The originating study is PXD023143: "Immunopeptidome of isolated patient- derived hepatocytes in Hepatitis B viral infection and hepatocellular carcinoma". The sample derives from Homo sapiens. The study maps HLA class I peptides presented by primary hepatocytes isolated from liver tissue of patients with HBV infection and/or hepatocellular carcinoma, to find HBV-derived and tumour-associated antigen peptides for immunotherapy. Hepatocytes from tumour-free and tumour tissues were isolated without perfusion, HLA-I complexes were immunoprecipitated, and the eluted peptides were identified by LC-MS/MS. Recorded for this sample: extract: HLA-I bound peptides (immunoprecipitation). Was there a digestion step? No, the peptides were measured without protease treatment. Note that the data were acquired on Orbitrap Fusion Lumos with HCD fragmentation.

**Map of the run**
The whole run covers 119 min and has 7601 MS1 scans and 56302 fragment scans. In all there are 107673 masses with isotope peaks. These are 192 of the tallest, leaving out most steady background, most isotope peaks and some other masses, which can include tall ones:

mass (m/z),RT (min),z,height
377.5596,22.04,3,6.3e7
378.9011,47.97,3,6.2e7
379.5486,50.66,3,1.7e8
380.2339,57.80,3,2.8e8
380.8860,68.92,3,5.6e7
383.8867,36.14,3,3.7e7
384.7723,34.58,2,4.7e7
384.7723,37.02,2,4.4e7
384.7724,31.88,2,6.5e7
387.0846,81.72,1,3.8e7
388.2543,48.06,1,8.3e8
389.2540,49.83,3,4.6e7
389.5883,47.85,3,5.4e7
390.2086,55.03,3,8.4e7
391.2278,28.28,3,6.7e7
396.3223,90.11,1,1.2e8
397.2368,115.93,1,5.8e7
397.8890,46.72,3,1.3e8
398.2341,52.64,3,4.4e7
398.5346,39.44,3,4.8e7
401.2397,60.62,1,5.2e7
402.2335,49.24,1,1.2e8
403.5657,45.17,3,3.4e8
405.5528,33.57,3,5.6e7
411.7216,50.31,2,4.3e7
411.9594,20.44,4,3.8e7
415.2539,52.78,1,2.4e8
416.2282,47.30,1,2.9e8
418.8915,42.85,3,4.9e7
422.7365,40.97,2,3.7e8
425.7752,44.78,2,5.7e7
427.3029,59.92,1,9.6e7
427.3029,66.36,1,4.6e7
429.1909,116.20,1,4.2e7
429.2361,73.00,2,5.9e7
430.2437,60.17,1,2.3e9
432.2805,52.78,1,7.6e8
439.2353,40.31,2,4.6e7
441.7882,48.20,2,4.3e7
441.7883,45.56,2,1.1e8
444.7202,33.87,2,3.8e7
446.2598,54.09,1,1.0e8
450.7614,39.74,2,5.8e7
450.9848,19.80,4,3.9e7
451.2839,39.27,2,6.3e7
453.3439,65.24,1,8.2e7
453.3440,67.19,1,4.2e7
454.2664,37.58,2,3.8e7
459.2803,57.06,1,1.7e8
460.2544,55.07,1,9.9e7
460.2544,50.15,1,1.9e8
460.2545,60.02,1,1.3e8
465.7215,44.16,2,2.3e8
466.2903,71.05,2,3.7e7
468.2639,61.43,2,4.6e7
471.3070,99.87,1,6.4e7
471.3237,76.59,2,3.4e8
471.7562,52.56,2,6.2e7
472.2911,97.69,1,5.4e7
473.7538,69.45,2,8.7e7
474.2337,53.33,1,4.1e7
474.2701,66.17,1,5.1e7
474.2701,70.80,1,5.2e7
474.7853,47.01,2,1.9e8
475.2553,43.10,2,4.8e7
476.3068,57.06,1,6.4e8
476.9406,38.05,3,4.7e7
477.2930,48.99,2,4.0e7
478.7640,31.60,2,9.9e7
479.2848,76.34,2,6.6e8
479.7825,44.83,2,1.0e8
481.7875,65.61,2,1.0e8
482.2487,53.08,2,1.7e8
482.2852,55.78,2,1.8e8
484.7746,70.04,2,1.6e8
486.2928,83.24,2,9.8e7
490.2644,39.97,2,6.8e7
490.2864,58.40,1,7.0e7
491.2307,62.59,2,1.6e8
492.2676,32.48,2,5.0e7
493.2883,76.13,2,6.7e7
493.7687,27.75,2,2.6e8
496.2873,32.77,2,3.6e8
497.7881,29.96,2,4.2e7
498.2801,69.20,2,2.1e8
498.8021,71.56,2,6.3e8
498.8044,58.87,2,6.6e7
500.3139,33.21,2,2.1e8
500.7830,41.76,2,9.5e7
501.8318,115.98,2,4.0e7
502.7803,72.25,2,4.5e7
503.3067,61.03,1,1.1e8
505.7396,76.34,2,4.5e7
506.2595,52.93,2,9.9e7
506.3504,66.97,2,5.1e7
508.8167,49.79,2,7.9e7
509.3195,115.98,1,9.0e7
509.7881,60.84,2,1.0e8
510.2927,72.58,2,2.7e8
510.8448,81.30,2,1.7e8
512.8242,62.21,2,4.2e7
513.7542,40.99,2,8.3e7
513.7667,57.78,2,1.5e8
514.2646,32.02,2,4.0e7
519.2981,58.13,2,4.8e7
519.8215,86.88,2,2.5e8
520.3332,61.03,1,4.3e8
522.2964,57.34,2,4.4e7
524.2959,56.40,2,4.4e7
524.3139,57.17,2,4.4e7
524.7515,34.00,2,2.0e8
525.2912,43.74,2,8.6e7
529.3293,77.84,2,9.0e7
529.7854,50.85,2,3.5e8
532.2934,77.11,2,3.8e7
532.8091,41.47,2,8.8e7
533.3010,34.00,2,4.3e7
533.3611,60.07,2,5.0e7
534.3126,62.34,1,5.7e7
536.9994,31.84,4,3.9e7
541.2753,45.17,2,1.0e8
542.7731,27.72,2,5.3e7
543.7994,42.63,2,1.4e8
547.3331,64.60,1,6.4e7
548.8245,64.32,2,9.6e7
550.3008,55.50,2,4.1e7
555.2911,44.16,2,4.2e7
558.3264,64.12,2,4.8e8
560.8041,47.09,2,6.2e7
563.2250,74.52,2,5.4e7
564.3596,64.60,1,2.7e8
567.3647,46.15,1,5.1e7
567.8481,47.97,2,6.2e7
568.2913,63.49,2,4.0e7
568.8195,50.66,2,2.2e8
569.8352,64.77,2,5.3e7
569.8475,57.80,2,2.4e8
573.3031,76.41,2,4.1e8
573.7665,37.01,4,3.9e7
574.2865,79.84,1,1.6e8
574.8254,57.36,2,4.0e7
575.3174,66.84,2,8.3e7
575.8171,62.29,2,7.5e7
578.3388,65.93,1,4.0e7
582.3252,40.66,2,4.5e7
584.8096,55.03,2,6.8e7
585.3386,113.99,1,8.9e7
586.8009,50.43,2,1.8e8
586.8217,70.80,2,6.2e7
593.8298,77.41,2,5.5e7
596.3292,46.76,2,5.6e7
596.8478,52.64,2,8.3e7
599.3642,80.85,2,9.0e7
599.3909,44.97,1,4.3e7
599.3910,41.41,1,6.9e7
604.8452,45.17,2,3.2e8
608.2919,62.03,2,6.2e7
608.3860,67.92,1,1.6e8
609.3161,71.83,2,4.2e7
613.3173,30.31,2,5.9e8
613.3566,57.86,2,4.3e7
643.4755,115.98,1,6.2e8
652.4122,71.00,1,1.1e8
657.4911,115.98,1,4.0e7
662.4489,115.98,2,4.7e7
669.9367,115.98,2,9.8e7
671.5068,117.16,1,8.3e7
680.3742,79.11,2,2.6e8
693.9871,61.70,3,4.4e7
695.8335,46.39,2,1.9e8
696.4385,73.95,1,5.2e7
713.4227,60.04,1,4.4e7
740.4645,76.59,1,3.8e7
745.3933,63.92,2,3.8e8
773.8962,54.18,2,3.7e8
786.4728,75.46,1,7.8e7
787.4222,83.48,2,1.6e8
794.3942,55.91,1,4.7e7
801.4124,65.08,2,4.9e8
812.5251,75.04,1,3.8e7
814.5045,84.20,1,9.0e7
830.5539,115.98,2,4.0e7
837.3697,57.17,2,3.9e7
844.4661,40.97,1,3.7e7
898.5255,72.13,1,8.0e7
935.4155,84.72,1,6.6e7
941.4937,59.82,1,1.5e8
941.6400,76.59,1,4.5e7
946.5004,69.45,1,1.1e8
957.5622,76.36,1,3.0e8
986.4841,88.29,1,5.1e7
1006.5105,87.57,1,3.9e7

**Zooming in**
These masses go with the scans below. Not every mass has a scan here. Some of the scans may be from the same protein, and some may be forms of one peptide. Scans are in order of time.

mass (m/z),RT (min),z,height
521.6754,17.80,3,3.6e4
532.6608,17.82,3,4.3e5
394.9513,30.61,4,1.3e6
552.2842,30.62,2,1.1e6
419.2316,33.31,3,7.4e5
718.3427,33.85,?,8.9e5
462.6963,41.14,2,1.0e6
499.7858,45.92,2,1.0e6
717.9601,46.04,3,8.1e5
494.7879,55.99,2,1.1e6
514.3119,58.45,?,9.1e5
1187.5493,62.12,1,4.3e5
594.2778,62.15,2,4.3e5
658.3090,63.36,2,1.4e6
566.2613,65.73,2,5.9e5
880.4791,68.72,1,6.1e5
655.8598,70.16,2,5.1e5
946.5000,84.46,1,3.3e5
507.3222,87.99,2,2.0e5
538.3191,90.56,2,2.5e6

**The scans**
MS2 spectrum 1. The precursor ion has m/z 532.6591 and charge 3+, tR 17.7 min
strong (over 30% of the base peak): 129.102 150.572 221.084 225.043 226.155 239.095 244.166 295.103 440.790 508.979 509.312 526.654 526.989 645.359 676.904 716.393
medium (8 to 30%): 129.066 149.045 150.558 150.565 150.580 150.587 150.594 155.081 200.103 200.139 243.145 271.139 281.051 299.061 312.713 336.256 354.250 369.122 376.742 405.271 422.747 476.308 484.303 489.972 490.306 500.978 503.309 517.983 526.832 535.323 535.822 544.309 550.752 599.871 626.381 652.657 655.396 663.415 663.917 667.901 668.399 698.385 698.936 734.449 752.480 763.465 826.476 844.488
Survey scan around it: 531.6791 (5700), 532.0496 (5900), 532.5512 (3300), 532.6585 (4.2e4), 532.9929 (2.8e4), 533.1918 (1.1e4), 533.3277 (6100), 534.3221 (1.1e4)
Peak identities: 244.166: y2, 544.309: y6, 645.359: y7, 716.393: y8, 844.488: y9, 422.747: y9++, 535.323: y11++, 663.415: y13++, 698.936: y14++, 734.449: y15++, 489.972: y15+++, 508.979: y16+++, 129.066: b2, 200.103: b3, 271.139: b4, 752.480: b8, 376.742: b8++, 440.790: b9++, 476.308: b10++, 526.832: b11++, 626.381: b14++, 676.904: b15++, 129.102: y1-H2O, 226.155: y2-H2O, 698.385: y8-H2O, 826.476: y9-H2O, 667.901: b15-H2O++, 243.145: a4, 526.654: parent-H2O+++, 200.139: int(AK), 354.250: int(KKP), 490.306: y15+++ isotope, 509.312: y16+++ isotope, 526.989: parent-H2O+++ isotope, 535.822: y11++ isotope, 663.917: y13++ isotope, 668.399: b15-H2O++ isotope
Leading candidate: AGAAKKPKKATGAATPK
Confidence in the match: confident
Source protein: Histone H1.4 (H1-4, P10412)

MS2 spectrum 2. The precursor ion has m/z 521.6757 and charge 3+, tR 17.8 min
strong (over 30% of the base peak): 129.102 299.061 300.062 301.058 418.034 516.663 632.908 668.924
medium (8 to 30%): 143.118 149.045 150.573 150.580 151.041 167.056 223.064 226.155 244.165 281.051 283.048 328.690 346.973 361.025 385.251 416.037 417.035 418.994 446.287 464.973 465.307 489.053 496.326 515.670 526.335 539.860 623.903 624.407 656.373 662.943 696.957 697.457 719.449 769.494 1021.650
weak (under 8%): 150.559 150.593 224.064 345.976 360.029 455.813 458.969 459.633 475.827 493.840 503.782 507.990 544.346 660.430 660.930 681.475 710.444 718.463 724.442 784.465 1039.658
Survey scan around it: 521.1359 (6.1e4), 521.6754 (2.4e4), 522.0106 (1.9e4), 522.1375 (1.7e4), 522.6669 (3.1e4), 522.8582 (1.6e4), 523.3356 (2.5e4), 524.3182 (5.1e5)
Peak identities: 244.165: y2, 544.346: y5, 769.494: y7, 385.251: y7++, 1039.658: y10, 632.908: y12++, 696.957: y13++, 464.973: y13+++, 660.430: b13++, 129.102: y1-H2O, 226.155: y2-H2O, 526.335: y5-H2O, 1021.650: y10-H2O, 623.903: y12-H2O++, 143.118: a2, 515.670: parent-H2O+++, 496.326: int(PKAAK), 465.307: y13+++ isotope, 660.930: b13++ isotope, 697.457: y13++ isotope
Leading candidate: AVKPKAAKPKTAKPK
Confidence in the match: confident
Source protein: Histone H1.4 (H1-4, P10412)

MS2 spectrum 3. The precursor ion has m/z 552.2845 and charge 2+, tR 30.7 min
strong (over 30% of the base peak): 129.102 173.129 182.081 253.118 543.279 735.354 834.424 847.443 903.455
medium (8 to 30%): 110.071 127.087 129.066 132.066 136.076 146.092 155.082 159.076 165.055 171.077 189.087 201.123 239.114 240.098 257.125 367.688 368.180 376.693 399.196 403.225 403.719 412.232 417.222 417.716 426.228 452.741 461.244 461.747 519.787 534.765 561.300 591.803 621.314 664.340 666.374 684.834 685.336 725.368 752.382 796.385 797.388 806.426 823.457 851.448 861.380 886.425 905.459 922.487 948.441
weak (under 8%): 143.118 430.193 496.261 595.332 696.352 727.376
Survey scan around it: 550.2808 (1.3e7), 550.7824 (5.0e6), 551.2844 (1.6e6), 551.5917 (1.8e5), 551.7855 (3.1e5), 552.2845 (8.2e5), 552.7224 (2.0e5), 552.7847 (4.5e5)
Peak identities: 182.081: y1, 253.118: y2, 847.443: y7, 257.125: b2, 752.382: b6, 376.693: b6++, 851.448: b7, 426.228: b7++, 922.487: b8, 461.747: b8++, 239.114: b2-H2O, 240.098: b2-NH3, 621.314: b5-NH3, 735.354: b6-NH3, 367.688: b6-H2O++, 368.180: b6-NH3++, 834.424: b7-NH3, 417.222: b7-H2O++, 417.716: b7-NH3++, 905.459: b8-NH3, 452.741: b8-H2O++, 823.457: a7, 543.279: parent-H2O++, 496.261: int(PRQN), 595.332: int(PRQNV), 136.076: Imm-Y
Leading candidate: QQPRQNVAY
Confidence in the match: confident
Source protein: Receptor-interacting serine/threonine-protein kinase 1 (RIPK1, Q13546)

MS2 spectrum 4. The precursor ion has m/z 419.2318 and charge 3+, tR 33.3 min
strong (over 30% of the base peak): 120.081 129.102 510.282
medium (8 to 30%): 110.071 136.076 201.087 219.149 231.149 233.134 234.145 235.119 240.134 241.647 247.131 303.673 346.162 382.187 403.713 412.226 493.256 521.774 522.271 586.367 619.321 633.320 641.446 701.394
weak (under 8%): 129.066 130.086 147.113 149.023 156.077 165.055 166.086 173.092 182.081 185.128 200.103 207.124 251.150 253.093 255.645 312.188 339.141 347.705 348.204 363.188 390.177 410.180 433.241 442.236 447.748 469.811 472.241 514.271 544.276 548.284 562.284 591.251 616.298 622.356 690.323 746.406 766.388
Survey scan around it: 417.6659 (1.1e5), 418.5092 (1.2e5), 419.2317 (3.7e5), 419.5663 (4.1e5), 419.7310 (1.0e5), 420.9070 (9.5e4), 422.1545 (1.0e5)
Peak identities: 234.145: y2, 433.241: y4, 562.284: y5, 633.320: y6, 746.406: y7, 442.236: y8++, 510.282: b4, 255.645: b4++, 312.188: b5++, 347.705: b6++, 412.226: b7++, 447.748: b8++, 173.092: y3-NH3++, 544.276: y5-H2O, 616.298: y6-NH3, 493.256: b4-NH3, 247.131: b4-NH3++, 303.673: b5-NH3++, 403.713: b7-NH3++, 348.204: int(PHL), 382.187: int(FPH), 548.284: int(PHLAE), 619.321: int(PHLAEA), 110.071: Imm-H, 120.081: Imm-F
Leading candidate: KFPHLAEAQKS
Confidence in the match: confident
Source protein: Large ribosomal subunit protein uL29m (MRPL47, Q9HD33)

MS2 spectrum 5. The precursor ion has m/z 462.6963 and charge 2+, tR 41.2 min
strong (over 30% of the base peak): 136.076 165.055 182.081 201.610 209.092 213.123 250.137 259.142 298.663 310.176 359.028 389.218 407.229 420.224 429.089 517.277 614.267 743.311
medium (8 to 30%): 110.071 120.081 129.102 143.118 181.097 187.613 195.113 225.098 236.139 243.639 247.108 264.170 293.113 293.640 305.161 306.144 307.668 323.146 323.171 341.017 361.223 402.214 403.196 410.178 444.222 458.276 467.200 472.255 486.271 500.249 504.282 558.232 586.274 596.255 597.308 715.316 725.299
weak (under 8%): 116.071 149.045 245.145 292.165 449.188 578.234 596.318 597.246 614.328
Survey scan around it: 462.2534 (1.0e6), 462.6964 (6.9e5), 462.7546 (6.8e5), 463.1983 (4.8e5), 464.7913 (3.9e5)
Peak identities: 182.081: y1, 323.146: b3, 410.178: b4, 467.200: b5, 614.267: b6, 743.311: b7, 293.113: y2-H2O, 449.188: b5-H2O, 225.098: b5-H2O++, 596.255: b6-H2O, 597.246: b6-NH3, 725.299: b7-H2O, 586.274: a6, 715.316: a7, 110.071: Imm-H, 120.081: Imm-F, 136.076: Imm-Y
Leading candidate: GQHSGFEY
Confidence in the match: confident
Source protein: Cystathionine gamma-lyase (CTH, P32929)

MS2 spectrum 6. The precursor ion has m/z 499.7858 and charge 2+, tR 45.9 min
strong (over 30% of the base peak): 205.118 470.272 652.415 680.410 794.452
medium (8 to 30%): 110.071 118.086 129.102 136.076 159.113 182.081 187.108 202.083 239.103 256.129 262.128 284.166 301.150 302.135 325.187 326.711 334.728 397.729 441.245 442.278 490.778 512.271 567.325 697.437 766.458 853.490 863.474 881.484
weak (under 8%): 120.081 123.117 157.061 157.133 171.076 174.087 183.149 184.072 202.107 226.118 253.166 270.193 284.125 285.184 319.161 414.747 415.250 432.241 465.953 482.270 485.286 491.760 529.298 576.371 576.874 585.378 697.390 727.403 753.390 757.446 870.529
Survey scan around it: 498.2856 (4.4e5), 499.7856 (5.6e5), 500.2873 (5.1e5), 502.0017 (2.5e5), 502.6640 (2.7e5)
Peak identities: 118.086: y1, 205.118: y2, 319.161: y3, 432.241: y4, 529.298: y5, 270.193: b2, 470.272: b4, 567.325: b5, 284.166: b5++, 680.410: b6, 794.452: b7, 397.729: b7++, 881.484: b8, 441.245: b8++, 187.108: y2-H2O, 301.150: y3-H2O, 302.135: y3-NH3, 512.271: y5-NH3, 253.166: b2-NH3, 863.474: b8-H2O, 442.278: a4, 652.415: a6, 766.458: a7, 853.490: a8, 490.778: parent-H2O++, 174.087: int(NS-CO), 184.072: int(NS-H2O), 202.083: int(NS), 325.187: int(PLN)
Leading candidate: IRAEPLNSV
Confidence in the match: confident
Source protein: U6 snRNA-associated Sm-like protein LSm8 (LSM8, O95777)

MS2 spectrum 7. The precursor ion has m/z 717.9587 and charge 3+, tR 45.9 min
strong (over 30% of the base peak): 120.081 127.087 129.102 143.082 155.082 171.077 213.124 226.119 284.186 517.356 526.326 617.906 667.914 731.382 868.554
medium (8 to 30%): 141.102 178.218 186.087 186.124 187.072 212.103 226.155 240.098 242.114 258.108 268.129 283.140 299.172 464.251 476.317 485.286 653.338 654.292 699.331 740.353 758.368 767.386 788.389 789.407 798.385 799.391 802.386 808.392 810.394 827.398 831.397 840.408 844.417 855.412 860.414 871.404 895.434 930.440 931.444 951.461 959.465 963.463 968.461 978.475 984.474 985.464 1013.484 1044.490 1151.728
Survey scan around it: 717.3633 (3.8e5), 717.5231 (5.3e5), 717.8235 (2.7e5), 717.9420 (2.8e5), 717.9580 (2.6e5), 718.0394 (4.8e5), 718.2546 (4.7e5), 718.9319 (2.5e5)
Peak identities: no assignments
Leading candidate: no peptide assigned

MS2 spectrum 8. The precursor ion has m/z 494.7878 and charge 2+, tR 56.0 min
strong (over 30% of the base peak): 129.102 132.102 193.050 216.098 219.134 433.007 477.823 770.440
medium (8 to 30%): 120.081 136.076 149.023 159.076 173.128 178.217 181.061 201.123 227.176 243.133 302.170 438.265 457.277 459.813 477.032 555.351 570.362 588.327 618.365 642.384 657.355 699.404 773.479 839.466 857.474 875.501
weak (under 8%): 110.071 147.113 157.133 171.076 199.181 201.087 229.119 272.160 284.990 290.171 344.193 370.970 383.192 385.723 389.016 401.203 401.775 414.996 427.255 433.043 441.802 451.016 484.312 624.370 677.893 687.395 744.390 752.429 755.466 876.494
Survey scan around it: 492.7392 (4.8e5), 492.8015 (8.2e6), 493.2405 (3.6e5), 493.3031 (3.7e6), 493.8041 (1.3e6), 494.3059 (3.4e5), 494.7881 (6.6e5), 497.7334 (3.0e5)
Peak identities: 132.102: y1, 219.134: y2, 290.171: y3, 773.479: y7, 216.098: b2, 344.193: b3, 457.277: b4, 570.362: b5, 699.404: b6, 770.440: b7, 385.723: b7++, 857.474: b8, 201.123: y2-H2O, 272.160: y3-H2O, 401.203: y4-H2O, 755.466: y7-H2O, 752.429: b7-H2O, 839.466: b8-H2O, 159.076: int(AS), 199.181: int(LL-CO), 201.087: int(EA), 227.176: int(LL), 243.133: int(LE), 427.255: int(LLEA), 484.312: int(KLLE)
Leading candidate: SQKLLEASL
Confidence in the match: confident
Source protein: BSD domain-containing protein 1 (BSDC1, Q9NW68)

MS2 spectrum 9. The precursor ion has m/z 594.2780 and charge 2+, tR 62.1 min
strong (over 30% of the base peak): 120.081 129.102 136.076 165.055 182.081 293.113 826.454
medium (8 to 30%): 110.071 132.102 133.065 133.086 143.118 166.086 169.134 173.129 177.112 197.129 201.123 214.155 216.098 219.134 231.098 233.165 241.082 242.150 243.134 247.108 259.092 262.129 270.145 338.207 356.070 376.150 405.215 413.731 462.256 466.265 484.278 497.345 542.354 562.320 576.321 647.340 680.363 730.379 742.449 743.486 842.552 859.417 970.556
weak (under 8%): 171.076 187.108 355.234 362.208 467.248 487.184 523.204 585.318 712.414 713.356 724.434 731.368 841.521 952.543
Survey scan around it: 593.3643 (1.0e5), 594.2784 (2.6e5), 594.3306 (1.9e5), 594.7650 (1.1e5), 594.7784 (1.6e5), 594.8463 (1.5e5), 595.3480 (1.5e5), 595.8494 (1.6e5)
Peak identities: 182.081: y1, 242.150: b2, 355.234: b3, 484.278: b4, 647.340: b5, 293.113: y2-H2O, 523.204: y4-H2O, 338.207: b3-NH3, 466.265: b4-H2O, 467.248: b4-NH3, 730.379: b6-H2O, 731.368: b6-NH3, 859.417: b7-H2O, 214.155: a2, 136.076: Imm-Y
Leading candidate: QIIEYTEEY
Confidence in the match: confident
Source protein: Cytochrome P450 4V2 (CYP4V2, Q6ZWL3)

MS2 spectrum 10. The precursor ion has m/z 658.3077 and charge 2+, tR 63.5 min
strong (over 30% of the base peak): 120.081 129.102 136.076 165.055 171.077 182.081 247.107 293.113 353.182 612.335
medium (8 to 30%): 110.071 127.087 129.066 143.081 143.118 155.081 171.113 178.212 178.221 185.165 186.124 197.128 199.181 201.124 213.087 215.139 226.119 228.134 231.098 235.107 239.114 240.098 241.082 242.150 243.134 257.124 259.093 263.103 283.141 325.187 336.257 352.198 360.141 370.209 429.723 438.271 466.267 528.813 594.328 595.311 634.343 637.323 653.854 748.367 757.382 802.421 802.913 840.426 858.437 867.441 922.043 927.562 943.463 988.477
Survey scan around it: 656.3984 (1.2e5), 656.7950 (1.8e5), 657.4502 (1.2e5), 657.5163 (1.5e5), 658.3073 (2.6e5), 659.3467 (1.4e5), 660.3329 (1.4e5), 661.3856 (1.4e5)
Relative to scan 9, the neutral mass is about 128.06 Da heavier. Shared peaks include that scan's y1. Moved by the same mass: that scan's b2 to 370.209 (b3 here), b4 to 612.335 (b5 here).
Peak identities: 182.081: y1, 257.124: b2, 370.209: b3, 612.335: b5, 293.113: y2-H2O, 239.114: b2-H2O, 240.098: b2-NH3, 352.198: b3-H2O, 353.182: b3-NH3, 466.267: b4-NH3, 594.328: b5-H2O, 595.311: b5-NH3, 757.382: b6-H2O, 858.437: b7-H2O, 988.477: b8-NH3, 360.141: int(TEE), 136.076: Imm-Y
Leading candidate: QQIIEYTEEY
Confidence in the match: probable
Source protein: Cytochrome P450 4V2 (CYP4V2, Q6ZWL3)

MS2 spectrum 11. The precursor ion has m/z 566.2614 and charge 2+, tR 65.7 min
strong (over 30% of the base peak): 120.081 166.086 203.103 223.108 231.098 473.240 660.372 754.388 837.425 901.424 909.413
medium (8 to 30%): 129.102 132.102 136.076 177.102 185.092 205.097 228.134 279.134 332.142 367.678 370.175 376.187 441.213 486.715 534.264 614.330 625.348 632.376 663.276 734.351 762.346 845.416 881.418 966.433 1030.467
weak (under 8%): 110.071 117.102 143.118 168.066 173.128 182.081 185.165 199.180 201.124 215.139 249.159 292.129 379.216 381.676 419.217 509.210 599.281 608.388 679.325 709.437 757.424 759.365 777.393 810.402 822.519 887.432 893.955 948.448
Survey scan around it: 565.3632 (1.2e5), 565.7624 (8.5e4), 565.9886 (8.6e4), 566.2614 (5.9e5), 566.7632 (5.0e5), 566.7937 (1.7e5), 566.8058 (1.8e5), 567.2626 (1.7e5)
Peak identities: 166.086: y1, 223.108: y2, 370.175: y3, 625.348: y5, 754.388: y6, 901.424: y7, 1030.467: y8, 231.098: b2, 663.276: b5, 332.142: b5++, 762.346: b6, 381.676: b6++, 909.413: b7, 966.433: b8, 205.097: y2-H2O, 837.425: y7-CH4SO, 599.281: b5-CH4SO, 845.416: b7-CH4SO, 203.103: a2, 734.351: a6, 881.418: a7, 534.264: parent-CH4SO++, 120.081: Imm-F
Leading candidate: TEM[+15.9949]ERVFGF
Confidence in the match: confident
Source protein: DNA (cytosine-5)-methyltransferase 3A (DNMT3A, Q9Y6K1)

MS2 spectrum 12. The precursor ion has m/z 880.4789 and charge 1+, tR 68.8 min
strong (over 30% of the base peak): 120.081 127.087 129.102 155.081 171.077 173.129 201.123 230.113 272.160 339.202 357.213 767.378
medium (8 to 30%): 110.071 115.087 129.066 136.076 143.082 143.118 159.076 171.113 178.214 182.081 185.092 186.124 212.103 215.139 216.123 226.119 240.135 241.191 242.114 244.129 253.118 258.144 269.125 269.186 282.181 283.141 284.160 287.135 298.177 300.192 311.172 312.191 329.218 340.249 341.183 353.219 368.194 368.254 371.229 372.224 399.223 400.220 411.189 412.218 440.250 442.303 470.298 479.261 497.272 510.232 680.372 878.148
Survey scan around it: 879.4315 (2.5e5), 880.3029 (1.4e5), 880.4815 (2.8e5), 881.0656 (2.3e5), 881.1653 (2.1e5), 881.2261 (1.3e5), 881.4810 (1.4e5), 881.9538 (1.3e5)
Peak identities: 182.081: y1, 253.118: y2, 411.189: y4, 201.123: b2, 300.192: b3, 357.213: b4, 470.298: b5, 339.202: b4-H2O, 173.129: a2, 329.218: a4, 442.303: a5, 212.103: int(TGA-H2O), 230.113: int(TGA), 272.160: int(GIT), 371.229: int(VGIT), 136.076: Imm-Y
Leading candidate: SLVGITGAY
Confidence in the match: probable
Source protein: Transmembrane protein 104 (TMEM104, Q8NE00)

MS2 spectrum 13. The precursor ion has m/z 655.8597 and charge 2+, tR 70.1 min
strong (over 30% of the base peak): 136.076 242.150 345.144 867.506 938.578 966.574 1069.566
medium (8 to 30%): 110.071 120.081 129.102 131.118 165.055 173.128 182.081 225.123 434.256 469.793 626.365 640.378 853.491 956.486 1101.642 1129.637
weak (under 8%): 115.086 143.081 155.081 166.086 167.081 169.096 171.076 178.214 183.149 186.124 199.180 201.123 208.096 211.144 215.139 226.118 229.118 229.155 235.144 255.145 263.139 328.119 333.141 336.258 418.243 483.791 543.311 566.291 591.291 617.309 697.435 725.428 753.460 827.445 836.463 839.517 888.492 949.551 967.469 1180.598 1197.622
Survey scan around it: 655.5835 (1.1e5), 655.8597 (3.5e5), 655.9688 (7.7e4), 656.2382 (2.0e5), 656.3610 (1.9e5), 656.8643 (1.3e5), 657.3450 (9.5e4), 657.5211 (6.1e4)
Peak identities: 182.081: y1, 345.144: y2, 827.445: y6, 956.486: y7, 1069.566: y8, 1197.622: y9, 242.150: b2, 640.378: b5, 753.460: b6, 867.506: b7, 434.256: b7++, 966.574: b8, 483.791: b8++, 1129.637: b9, 1180.598: y9-NH3, 225.123: b2-NH3, 949.551: b8-NH3, 938.578: a8, 1101.642: a9, 235.144: int(VY-CO), 263.139: int(VY), 136.076: Imm-Y
Leading candidate: LQLERINVYY
Confidence in the match: confident
Source protein: Tubulin beta-4B chain (TUBB4B, P68371) (or a close relative)

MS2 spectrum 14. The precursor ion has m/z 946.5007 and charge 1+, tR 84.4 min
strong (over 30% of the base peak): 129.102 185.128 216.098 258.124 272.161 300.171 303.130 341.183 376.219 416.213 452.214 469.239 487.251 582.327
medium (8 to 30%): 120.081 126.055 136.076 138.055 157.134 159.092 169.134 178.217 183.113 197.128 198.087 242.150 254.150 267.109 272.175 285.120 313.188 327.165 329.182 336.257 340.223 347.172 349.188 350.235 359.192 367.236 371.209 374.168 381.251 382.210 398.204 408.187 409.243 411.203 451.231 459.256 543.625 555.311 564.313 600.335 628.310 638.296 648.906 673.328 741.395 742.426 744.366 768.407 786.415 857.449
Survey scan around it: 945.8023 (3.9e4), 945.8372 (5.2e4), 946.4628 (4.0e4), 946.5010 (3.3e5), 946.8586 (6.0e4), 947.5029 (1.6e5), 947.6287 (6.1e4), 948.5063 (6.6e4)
Peak identities: 347.172: y3, 185.128: b2, 272.161: b3, 359.192: b4, 487.251: b5, 600.335: b6, 786.415: b7, 857.449: b8, 744.366: y7-H2O, 341.183: b4-H2O, 469.239: b5-H2O, 582.327: b6-H2O, 768.407: b7-H2O, 157.134: a2, 459.256: a5, 285.120: int(SSQ-H2O), 303.130: int(SSQ), 329.182: int(SQI), 371.209: int(IWA), 416.213: int(LSSQ), 159.092: Imm-W
Leading candidate: ALSSQIWAA
Confidence in the match: confident
Source protein: Hepcidin (HAMP, P81172)

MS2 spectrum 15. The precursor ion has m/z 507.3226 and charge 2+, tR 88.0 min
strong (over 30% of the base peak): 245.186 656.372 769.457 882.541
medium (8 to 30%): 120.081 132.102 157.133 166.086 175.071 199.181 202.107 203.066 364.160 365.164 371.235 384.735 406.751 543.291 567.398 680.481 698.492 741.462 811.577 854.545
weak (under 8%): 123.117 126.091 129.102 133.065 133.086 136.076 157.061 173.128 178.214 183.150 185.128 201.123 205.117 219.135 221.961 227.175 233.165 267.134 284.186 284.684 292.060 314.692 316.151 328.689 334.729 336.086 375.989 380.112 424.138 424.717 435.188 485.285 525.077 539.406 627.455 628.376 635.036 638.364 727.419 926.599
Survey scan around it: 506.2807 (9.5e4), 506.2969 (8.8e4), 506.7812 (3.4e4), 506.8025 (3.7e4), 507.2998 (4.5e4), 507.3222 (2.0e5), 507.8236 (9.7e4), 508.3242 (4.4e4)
Peak identities: 132.102: y1, 245.186: y2, 627.455: y5, 698.492: y6, 811.577: y7, 926.599: y8, 203.066: b2, 316.151: b3, 543.291: b5, 656.372: b6, 328.689: b6++, 769.457: b7, 882.541: b8, 227.175: y2-H2O, 638.364: b6-H2O, 175.071: a2, 628.376: a6, 741.462: a7, 854.545: a8, 157.133: int(LA-CO), 185.128: int(LA)
Leading candidate: SDLARLILL
Confidence in the match: confident
Source protein: Probable ribonuclease ZC3H12D (ZC3H12D, A2A288)

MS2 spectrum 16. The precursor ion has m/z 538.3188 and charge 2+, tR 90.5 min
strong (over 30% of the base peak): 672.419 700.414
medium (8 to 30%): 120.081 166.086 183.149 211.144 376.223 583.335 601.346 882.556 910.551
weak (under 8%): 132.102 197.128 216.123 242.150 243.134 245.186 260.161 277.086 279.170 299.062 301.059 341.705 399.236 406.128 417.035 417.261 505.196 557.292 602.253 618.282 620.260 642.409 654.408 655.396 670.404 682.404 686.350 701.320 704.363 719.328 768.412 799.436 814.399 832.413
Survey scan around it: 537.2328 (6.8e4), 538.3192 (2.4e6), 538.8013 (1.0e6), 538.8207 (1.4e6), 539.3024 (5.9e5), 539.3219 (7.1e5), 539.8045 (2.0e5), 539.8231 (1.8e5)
Peak identities: 166.086: y1, 279.170: y2, 376.223: y3, 417.261: b3, 601.346: b5, 700.414: b6, 399.236: b7++, 910.551: b8, 583.335: b5-H2O, 682.404: b6-H2O, 341.705: b6-H2O++, 672.419: a6, 882.556: a8, 183.149: int(PL-CO), 197.128: int(VP), 211.144: int(PL), 120.081: Imm-F
Leading candidate: RLFPSVPLF
Confidence in the match: confident
Source protein: Cytochrome P450 4V2 (CYP4V2, Q6ZWL3)

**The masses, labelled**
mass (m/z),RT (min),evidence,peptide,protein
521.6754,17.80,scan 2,AVKPKAAKPKTAKPK,H1-4
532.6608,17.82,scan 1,AGAAKKPKKATGAATPK,H1-4
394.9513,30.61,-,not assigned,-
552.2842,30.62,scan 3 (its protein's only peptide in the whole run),QQPRQNVAY,RIPK1 (rests on one peptide)
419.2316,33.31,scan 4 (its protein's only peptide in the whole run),KFPHLAEAQKS,MRPL47 (rests on one peptide)
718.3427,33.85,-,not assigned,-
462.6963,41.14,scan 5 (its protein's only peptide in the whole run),GQHSGFEY,CTH (rests on one peptide)
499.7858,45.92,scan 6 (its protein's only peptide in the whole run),IRAEPLNSV,LSM8 (rests on one peptide)
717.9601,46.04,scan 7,not assigned,-
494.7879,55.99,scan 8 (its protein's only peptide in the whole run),SQKLLEASL,BSDC1 (rests on one peptide)
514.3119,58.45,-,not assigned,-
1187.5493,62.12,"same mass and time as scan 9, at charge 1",QIIEYTEEY,CYP4V2
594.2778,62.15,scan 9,QIIEYTEEY,CYP4V2
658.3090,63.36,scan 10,QQIIEYTEEY,CYP4V2
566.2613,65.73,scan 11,TEM[+15.9949]ERVFGF,DNMT3A
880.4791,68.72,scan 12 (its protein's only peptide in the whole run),SLVGITGAY,TMEM104 (rests on one peptide)
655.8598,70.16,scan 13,LQLERINVYY,TUBB4B (or a close relative)
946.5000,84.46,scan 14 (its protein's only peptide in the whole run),ALSSQIWAA,HAMP (rests on one peptide)
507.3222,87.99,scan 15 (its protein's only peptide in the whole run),SDLARLILL,ZC3H12D (rests on one peptide)
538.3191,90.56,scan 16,RLFPSVPLF,CYP4V2

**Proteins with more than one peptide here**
- Scans 1 and 2: 2 peptides of Histone H1.4 (H1-4, P10412). These scans cover residues 132-148 and 193-207 of its 219 residues.
- Scans 9, 10 and 16: 3 peptides of Cytochrome P450 4V2 (CYP4V2, Q6ZWL3). These scans cover residues 75-84 and 390-398 of its 525 residues.